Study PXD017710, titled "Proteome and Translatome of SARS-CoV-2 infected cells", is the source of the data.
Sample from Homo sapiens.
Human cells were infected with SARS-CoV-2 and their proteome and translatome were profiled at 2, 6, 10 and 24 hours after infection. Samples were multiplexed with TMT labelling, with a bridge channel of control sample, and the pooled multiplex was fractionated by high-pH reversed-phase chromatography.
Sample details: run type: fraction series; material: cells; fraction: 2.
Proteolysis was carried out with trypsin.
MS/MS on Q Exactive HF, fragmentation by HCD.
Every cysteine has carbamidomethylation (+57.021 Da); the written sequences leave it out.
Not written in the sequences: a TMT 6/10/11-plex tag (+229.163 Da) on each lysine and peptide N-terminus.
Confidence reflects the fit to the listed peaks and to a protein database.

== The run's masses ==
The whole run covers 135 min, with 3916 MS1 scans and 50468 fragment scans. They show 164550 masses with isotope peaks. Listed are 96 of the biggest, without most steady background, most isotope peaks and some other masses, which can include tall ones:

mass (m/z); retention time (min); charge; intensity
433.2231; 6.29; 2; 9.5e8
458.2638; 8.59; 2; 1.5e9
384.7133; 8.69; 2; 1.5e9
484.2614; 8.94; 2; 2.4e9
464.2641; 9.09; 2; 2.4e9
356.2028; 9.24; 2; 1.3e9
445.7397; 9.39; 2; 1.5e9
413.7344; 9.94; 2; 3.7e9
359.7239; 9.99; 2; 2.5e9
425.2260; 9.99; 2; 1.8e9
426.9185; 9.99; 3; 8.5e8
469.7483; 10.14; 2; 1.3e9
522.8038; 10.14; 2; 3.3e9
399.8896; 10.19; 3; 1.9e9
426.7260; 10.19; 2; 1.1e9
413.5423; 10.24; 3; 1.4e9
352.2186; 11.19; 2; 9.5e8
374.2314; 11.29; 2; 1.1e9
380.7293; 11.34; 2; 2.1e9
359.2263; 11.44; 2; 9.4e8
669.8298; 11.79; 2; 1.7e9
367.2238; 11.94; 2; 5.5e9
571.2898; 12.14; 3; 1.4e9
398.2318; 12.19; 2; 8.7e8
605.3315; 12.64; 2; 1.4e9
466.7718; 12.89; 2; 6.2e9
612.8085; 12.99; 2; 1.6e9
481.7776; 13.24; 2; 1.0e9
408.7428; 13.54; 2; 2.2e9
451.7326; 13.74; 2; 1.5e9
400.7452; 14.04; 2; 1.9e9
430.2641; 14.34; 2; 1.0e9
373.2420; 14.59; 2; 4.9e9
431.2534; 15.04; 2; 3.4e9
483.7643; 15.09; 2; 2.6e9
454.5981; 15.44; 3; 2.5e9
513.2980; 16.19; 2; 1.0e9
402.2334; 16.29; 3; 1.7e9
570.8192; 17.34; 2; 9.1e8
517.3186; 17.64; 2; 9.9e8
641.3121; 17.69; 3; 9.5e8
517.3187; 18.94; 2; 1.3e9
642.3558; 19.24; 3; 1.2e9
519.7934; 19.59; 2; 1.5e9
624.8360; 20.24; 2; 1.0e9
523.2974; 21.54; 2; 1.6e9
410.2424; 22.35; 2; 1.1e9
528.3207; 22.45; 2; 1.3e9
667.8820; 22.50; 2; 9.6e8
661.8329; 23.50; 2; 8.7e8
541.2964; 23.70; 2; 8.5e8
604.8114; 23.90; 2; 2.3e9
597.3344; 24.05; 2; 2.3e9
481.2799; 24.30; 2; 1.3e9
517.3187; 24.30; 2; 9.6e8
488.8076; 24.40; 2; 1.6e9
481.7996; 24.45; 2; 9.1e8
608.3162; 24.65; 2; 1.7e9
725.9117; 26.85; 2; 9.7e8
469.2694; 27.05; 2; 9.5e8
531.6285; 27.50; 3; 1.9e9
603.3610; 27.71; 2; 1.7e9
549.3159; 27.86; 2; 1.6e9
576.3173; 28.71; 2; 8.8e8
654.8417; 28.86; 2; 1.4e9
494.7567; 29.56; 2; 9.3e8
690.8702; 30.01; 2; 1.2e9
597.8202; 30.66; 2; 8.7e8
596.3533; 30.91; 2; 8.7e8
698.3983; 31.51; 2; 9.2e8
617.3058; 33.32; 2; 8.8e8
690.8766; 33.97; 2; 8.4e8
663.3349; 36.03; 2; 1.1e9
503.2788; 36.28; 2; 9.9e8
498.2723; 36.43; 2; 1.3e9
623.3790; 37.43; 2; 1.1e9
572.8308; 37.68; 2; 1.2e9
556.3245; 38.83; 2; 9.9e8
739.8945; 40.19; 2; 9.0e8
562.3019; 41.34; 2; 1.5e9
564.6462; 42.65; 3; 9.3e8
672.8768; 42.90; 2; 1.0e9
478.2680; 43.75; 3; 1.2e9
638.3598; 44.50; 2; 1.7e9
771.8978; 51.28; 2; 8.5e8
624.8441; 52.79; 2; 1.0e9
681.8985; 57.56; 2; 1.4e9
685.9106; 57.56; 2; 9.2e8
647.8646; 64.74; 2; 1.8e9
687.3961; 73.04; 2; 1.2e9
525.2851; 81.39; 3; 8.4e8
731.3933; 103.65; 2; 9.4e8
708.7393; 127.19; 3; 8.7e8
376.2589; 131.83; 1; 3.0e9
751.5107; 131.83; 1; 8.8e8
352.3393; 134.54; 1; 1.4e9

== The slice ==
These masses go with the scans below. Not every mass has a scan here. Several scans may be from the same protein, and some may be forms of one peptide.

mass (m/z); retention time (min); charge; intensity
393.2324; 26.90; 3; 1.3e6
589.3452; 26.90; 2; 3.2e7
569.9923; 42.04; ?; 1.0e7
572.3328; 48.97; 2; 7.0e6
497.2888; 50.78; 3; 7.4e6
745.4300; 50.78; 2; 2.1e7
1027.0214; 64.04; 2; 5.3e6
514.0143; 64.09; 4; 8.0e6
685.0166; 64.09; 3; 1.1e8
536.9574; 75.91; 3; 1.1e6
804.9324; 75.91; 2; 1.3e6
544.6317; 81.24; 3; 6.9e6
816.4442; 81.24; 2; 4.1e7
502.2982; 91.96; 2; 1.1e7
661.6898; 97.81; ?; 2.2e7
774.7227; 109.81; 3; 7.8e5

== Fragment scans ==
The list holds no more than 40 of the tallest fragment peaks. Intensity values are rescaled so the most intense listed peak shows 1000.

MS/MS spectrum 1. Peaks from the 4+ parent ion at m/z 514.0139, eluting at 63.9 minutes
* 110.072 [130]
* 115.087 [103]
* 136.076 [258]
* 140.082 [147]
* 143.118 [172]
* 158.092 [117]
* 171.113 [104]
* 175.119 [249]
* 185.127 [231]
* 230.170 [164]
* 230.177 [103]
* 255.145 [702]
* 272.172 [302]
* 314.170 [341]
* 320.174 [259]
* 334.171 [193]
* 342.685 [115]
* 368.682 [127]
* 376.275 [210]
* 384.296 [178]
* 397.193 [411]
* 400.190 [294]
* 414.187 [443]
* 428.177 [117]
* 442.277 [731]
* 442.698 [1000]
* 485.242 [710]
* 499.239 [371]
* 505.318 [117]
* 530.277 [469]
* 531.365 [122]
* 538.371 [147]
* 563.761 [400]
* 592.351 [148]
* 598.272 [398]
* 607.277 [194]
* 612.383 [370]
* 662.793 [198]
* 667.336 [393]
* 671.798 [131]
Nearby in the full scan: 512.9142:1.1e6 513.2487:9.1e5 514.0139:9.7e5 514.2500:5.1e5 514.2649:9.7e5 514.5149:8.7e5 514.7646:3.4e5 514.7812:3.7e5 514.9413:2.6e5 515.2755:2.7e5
Putative peptide: GQDHCGIESEVVAGIPR 99%
Protein: Cathepsin B (CTSB, P07858)
Peak annotations: 175.119 = y1, 272.172 = y2, 442.277 = y4, 612.383 = y6, 530.277 = b3, 667.336 = b4, 334.171 = b4++, 414.187 = b5++, 442.698 = b6++, 499.239 = b7++, 563.761 = b8++, 607.277 = b9++, 671.798 = b10++, 158.092 = y1-NH3, 255.145 = y2-NH3, 598.272 = b9-H2O++, 662.793 = b10-H2O++, 143.118 = GI-CO internal, 171.113 = GI internal, 110.072 = imm H, 230.170 = cleaved tag

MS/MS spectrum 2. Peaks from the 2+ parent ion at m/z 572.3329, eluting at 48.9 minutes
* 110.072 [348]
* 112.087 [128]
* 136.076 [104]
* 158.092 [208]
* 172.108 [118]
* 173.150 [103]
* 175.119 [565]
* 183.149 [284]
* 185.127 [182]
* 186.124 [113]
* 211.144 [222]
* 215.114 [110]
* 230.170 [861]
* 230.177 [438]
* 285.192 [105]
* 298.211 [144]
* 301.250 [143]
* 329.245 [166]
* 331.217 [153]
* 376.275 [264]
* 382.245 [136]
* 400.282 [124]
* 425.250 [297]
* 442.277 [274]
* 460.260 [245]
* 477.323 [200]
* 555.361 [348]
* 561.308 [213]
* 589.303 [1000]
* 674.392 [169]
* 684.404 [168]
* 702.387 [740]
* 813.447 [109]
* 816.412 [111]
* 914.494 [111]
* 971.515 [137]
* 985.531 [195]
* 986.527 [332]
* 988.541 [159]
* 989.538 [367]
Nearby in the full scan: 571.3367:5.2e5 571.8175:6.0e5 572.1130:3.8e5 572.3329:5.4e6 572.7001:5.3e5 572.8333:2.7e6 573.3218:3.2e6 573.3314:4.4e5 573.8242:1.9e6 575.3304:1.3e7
Putative peptide: TEELPLGR 99%
Protein: Glutaminyl-peptide cyclotransferase-like protein (QPCTL, Q9NXS2)
Peak annotations: 175.119 = y1, 442.277 = y4, 555.361 = y5, 684.404 = y6, 813.447 = y7, 331.217 = b1, 460.260 = b2, 589.303 = b3, 702.387 = b4, 158.092 = y1-NH3, 215.114 = y2-NH3, 425.250 = y4-NH3, 561.308 = a3, 674.392 = a4, 183.149 = LP-CO internal, 211.144 = LP internal, 112.087 = imm R-NH3, 230.170 = cleaved tag

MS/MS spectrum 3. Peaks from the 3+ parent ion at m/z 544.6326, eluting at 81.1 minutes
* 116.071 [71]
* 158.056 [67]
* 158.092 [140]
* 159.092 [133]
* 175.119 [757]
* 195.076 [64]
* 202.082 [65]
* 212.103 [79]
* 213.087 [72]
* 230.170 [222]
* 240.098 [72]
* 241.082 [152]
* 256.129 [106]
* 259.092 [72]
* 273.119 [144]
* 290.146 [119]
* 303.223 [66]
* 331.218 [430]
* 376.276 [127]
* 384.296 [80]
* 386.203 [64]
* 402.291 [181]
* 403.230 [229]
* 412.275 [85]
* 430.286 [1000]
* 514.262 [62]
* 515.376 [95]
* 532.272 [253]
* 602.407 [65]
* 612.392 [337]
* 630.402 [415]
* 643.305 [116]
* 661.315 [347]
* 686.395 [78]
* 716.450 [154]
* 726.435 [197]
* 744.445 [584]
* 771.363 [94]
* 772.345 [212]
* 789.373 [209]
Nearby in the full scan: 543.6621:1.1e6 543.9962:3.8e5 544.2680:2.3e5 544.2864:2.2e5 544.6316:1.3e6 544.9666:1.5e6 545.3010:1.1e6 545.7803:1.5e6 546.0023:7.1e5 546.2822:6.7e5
Putative peptide: TVLSNVQEELDR 99%
Protein: Cytoplasmic dynein 1 light intermediate chain 2 (DYNC1LI2, O43237)
Peak annotations: 175.119 = y1, 290.146 = y2, 403.230 = y3, 532.272 = y4, 661.315 = y5, 789.373 = y6, 331.218 = b1, 430.286 = b2, 630.402 = b4, 744.445 = b5, 158.092 = y1-NH3, 273.119 = y2-NH3, 386.203 = y3-NH3, 514.262 = y4-H2O, 643.305 = y5-H2O, 771.363 = y6-H2O, 772.345 = y6-NH3, 412.275 = b2-H2O, 612.392 = b4-H2O, 726.435 = b5-H2O, 303.223 = a1, 402.291 = a2, 515.376 = a3, 602.407 = a4, 716.450 = a5, 202.082 = SN internal, 241.082 = EE-H2O internal, 259.092 = EE internal, 230.170 = cleaved tag

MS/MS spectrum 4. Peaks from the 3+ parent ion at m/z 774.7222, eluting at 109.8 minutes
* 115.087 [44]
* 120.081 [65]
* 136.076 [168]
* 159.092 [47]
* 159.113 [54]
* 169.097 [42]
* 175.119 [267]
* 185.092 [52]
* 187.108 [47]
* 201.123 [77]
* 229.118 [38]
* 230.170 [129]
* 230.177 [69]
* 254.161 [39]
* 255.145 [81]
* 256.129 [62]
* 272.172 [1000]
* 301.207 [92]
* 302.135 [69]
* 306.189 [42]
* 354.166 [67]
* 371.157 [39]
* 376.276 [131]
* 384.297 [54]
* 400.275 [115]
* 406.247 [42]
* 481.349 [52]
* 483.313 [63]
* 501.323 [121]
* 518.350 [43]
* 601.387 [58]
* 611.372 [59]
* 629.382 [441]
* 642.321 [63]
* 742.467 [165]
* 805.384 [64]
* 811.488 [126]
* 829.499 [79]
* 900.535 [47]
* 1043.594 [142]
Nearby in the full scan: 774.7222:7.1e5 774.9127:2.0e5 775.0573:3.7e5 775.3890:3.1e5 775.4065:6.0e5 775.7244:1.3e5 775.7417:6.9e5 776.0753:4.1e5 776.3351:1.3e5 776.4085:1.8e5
Putative peptide: AVTQISVDLMDDYPASDPR 99%
Protein: Nuclear pore complex protein Nup133 (NUP133, Q8WUM0)
Peak annotations: 175.119 = y1, 272.172 = y2, 642.321 = y6, 805.384 = y7, 301.207 = b1, 400.275 = b2, 501.323 = b3, 629.382 = b4, 742.467 = b5, 829.499 = b6, 1043.594 = b8, 254.161 = y2-H2O, 255.145 = y2-NH3, 483.313 = b3-H2O, 611.372 = b4-H2O, 811.488 = b6-H2O, 601.387 = a4, 159.113 = SV-CO internal, 169.097 = PA internal, 187.108 = SV internal, 201.123 = VT internal, 229.118 = DL internal, 256.129 = PAS internal, 302.135 = SVD internal, 371.157 = PASD internal, 136.076 = imm Y, 230.170 = cleaved tag

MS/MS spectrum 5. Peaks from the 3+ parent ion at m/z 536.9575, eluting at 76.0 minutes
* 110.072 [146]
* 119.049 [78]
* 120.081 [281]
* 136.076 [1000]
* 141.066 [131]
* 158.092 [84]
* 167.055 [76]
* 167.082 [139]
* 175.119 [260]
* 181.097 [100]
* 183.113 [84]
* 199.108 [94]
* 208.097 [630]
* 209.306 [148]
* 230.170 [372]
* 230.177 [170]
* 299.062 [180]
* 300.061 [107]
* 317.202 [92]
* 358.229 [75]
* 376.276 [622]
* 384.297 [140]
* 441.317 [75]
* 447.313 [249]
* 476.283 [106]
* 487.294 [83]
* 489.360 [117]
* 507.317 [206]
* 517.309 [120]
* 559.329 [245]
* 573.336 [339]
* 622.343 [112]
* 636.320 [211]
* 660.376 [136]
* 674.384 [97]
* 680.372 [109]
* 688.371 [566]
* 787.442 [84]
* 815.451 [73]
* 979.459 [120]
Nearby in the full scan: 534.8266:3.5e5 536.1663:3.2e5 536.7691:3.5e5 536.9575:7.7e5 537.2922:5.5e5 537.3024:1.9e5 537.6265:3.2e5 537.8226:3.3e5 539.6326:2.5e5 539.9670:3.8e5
Putative peptide: SIEEVEADMK 99%
Protein: Coiled-coil domain-containing protein 22 (CCDC22, O60826)
Peak annotations: 376.276 = y1, 507.317 = y2, 622.343 = y3, 317.202 = b1, 559.329 = b3, 688.371 = b4, 787.442 = b5, 660.376 = a4, 230.170 = cleaved tag

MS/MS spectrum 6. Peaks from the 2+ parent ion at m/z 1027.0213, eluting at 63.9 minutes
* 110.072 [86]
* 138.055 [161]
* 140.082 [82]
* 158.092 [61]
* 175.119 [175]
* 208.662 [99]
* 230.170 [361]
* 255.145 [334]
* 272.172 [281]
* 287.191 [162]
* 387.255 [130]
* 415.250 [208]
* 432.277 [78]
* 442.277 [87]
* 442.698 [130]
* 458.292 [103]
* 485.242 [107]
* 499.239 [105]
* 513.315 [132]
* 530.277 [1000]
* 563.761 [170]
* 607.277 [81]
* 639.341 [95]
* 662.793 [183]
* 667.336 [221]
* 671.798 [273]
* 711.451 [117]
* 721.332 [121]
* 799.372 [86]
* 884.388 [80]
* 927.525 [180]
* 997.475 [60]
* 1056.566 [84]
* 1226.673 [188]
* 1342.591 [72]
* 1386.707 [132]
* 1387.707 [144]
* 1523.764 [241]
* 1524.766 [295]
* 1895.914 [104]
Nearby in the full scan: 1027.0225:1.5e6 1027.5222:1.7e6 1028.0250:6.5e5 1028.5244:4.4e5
Same neutral mass as scan 1, in a different charge state and at about the same time. Recurring here: that scan's b3, b4, b8++, b9++, b10++, y1, y2 and y4.
Putative peptide: GQDHCGIESEVVAGIPR 99%
Protein: Cathepsin B (CTSB, P07858)
Peak annotations: 175.119 = y1, 272.172 = y2, 442.277 = y4, 513.315 = y5, 711.451 = y7, 927.525 = y9, 1056.566 = y10, 1226.673 = y12, 1386.707 = y13, 1523.764 = y14, 287.191 = b1, 415.250 = b2, 530.277 = b3, 667.336 = b4, 884.388 = b6, 997.475 = b7, 563.761 = b8++, 607.277 = b9++, 1342.591 = b10, 671.798 = b10++, 721.332 = b11++, 158.092 = y1-NH3, 255.145 = y2-NH3, 662.793 = b10-H2O++, 387.255 = a2, 639.341 = a4, 110.072 = imm H, 230.170 = cleaved tag, 1387.707 = y13 M+1, 1524.766 = y14 M+1

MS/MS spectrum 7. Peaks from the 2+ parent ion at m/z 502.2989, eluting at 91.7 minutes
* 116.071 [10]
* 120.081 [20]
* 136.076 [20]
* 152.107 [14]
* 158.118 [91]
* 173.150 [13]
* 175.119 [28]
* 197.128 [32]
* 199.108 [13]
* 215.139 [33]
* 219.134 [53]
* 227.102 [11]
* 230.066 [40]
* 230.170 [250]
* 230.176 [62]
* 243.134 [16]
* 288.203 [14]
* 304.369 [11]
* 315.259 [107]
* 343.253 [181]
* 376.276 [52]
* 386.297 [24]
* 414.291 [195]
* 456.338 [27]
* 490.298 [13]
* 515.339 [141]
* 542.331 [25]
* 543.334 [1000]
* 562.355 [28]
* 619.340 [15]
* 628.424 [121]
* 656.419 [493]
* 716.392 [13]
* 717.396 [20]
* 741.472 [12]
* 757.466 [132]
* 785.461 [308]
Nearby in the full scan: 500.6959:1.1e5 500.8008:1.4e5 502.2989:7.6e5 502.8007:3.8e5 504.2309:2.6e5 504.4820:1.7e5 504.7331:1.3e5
Putative peptide: IAELEIS 40%; LAEIELS 5%; LAELELS 5%; LAELEIS 5%; another sequence or form 45%
Mass alone cannot separate the I and L versions.
Protein: CTP synthase 2 (CTPS2, Q9NRF8) (or a close relative), if the peptide is right
Peak annotations under the best match: 219.134 = y2, 343.253 = b1, 414.291 = b2, 543.334 = b3, 656.419 = b4, 785.461 = b5, 315.259 = a1, 386.297 = a2, 515.339 = a3, 628.424 = a4, 757.466 = a5, 215.139 = EL-CO internal, 243.134 = EL internal, 230.170 = cleaved tag

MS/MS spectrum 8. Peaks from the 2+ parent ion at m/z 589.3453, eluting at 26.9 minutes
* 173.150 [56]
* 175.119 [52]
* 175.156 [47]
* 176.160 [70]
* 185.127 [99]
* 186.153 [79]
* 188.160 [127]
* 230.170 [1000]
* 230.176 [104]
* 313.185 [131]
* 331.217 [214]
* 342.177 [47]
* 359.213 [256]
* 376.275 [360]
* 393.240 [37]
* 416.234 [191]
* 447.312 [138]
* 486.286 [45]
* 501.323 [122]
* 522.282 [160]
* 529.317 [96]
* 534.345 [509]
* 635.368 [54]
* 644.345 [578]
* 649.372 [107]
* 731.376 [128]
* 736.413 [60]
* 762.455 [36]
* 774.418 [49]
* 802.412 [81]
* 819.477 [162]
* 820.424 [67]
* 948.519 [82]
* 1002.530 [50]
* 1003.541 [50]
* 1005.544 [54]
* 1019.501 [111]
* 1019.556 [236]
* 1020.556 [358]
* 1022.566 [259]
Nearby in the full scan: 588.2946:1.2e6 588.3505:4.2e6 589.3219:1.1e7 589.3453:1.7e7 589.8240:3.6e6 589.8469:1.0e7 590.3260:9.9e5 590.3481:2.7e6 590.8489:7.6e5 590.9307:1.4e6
Putative peptide: EGLDSAK 99%
Protein: Tyrosine--tRNA ligase, mitochondrial (YARS2, Q9Y2Z4)
Peak annotations: 376.275 = y1, 447.312 = y2, 534.345 = y3, 649.372 = y4, 762.455 = y5, 819.477 = y6, 359.213 = b1, 416.234 = b2, 529.317 = b3, 644.345 = b4, 731.376 = b5, 802.412 = b6, 331.217 = a1, 501.323 = a3, 774.418 = a6, 230.170 = cleaved tag

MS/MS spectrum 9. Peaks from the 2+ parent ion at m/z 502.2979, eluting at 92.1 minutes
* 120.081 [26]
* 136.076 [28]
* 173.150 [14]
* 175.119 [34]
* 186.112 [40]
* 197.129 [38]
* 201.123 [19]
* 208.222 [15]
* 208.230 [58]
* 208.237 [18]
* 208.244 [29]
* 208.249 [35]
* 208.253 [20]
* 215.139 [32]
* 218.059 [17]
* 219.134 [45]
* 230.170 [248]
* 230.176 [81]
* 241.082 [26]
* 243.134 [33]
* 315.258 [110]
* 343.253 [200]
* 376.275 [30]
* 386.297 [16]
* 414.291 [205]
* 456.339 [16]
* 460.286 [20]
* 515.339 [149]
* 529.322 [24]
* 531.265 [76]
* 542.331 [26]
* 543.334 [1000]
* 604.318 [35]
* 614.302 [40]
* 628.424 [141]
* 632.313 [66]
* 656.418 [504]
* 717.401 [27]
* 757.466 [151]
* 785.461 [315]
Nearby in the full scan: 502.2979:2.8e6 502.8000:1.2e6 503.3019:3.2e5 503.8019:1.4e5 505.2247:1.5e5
Putative peptide: IAELEIS 30%; another sequence or form 70%
Protein: CTP synthase 2 (CTPS2, Q9NRF8) (or a close relative), if the peptide is right
Peak annotations: 219.134 = y2, 343.253 = b1, 414.291 = b2, 543.334 = b3, 656.418 = b4, 785.461 = b5, 201.123 = y2-H2O, 315.258 = a1, 386.297 = a2, 515.339 = a3, 628.424 = a4, 757.466 = a5, 215.139 = EL-CO internal, 243.134 = EL internal, 230.170 = cleaved tag

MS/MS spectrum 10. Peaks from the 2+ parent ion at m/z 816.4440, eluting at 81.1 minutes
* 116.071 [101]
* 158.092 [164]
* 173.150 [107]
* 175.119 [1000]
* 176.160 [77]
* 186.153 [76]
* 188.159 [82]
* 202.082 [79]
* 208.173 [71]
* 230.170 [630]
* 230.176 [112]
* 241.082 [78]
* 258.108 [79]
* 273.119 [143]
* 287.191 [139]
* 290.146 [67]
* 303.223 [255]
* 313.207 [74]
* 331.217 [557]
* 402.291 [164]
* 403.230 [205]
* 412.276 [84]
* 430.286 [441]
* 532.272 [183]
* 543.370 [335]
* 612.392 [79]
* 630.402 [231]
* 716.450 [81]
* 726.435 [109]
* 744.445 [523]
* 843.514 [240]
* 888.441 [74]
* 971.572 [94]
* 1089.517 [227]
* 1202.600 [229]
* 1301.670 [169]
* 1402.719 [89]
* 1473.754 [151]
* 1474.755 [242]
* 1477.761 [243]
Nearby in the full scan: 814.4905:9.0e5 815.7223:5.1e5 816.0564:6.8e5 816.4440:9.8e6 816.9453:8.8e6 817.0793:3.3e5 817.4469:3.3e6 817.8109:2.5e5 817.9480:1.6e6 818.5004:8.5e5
Same neutral mass as scan 3, in a different charge state and at about the same time. Shared peaks include scan 3's b1, b2, b4, b5, y1, y2, y3 and y4.
Putative peptide: TVLSNVQEELDR 99%
Protein: Cytoplasmic dynein 1 light intermediate chain 2 (DYNC1LI2, O43237)
Peak annotations: 175.119 = y1, 290.146 = y2, 403.230 = y3, 532.272 = y4, 888.441 = y7, 1089.517 = y9, 1202.600 = y10, 1301.670 = y11, 331.217 = b1, 430.286 = b2, 543.370 = b3, 630.402 = b4, 744.445 = b5, 843.514 = b6, 971.572 = b7, 158.092 = y1-NH3, 273.119 = y2-NH3, 412.276 = b2-H2O, 612.392 = b4-H2O, 726.435 = b5-H2O, 303.223 = a1, 402.291 = a2, 716.450 = a5, 202.082 = SN internal, 258.108 = QE internal, 230.170 = cleaved tag

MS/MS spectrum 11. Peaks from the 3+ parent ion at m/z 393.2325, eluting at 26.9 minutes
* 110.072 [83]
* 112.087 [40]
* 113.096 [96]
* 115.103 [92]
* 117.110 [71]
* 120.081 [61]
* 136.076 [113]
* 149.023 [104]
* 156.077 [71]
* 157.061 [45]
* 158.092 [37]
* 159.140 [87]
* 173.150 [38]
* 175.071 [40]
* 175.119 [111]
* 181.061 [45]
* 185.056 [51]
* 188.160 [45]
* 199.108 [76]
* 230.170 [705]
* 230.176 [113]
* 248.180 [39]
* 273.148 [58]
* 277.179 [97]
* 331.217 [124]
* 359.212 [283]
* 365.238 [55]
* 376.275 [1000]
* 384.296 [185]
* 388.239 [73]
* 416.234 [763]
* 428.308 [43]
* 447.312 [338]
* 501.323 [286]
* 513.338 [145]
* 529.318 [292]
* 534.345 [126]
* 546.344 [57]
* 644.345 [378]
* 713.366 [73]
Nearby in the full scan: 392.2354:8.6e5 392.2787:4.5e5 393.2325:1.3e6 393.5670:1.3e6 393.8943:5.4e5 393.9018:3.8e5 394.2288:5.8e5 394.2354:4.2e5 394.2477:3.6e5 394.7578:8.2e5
The same neutral mass as scan 8, at another charge and at about the same time. The peaks in common include that scan's b1, b2, b3, b4, y1, y2 and y3.
Putative peptide: EGLDSAK 99%
Protein: Tyrosine--tRNA ligase, mitochondrial (YARS2, Q9Y2Z4)
Peak annotations: 376.275 = y1, 447.312 = y2, 534.345 = y3, 359.212 = b1, 416.234 = b2, 529.318 = b3, 644.345 = b4, 713.366 = b5-H2O, 331.217 = a1, 388.239 = a2, 501.323 = a3, 230.170 = cleaved tag

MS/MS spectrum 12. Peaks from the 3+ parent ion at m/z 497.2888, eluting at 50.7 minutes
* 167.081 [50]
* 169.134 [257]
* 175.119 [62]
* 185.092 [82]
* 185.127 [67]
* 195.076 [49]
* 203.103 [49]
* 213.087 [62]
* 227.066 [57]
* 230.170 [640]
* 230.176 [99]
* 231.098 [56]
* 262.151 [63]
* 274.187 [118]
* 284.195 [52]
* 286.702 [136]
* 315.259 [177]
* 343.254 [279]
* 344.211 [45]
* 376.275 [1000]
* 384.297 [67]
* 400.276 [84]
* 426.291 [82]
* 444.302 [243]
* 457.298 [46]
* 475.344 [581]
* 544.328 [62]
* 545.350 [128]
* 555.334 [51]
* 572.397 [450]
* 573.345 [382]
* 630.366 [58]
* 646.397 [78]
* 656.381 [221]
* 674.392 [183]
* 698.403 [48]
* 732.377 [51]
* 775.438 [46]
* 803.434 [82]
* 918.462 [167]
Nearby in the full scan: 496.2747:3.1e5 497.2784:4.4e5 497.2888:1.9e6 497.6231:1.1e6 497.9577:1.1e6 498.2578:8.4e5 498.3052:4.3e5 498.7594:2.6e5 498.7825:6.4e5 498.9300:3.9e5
Putative peptide: ITETEDPVK 99%
Protein: CTP synthase 2 (CTPS2, Q9NRF8)
Peak annotations: 376.275 = y1, 475.344 = y2, 572.397 = y3, 286.702 = y3++, 344.211 = y4++, 343.254 = b1, 444.302 = b2, 573.345 = b3, 674.392 = b4, 803.434 = b5, 918.462 = b6, 426.291 = b2-H2O, 555.334 = b3-H2O, 656.381 = b4-H2O, 315.259 = a1, 545.350 = a3, 646.397 = a4, 775.438 = a5, 185.092 = DP-CO internal, 203.103 = TE-CO internal, 213.087 = DP internal, 231.098 = TE internal, 230.170 = cleaved tag

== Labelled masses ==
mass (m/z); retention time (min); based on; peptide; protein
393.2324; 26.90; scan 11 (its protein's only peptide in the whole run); EGLDSAK; YARS2 (rests on one peptide)
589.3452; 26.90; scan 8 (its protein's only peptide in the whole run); EGLDSAK; YARS2 (rests on one peptide)
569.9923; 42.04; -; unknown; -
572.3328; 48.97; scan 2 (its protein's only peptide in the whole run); TEELPLGR; QPCTL (rests on one peptide)
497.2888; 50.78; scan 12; ITETEDPVK; CTPS2
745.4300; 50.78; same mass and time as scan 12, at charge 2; ITETEDPVK; CTPS2
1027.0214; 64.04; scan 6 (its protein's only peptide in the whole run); GQDHCGIESEVVAGIPR; CTSB (rests on one peptide)
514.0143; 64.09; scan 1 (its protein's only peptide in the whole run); GQDHCGIESEVVAGIPR; CTSB (rests on one peptide)
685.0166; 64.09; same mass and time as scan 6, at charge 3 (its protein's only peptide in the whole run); GQDHCGIESEVVAGIPR; CTSB (rests on one peptide)
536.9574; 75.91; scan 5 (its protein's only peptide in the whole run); SIEEVEADMK; CCDC22 (rests on one peptide)
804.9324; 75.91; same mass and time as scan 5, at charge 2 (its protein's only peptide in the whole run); SIEEVEADMK; CCDC22 (rests on one peptide)
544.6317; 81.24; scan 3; TVLSNVQEELDR; DYNC1LI2
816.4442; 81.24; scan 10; TVLSNVQEELDR; DYNC1LI2
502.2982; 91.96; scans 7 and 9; IAELEIS (only a guess); CTPS2 (or a close relative), if the peptide is right
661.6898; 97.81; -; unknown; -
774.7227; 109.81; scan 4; AVTQISVDLMDDYPASDPR; NUP133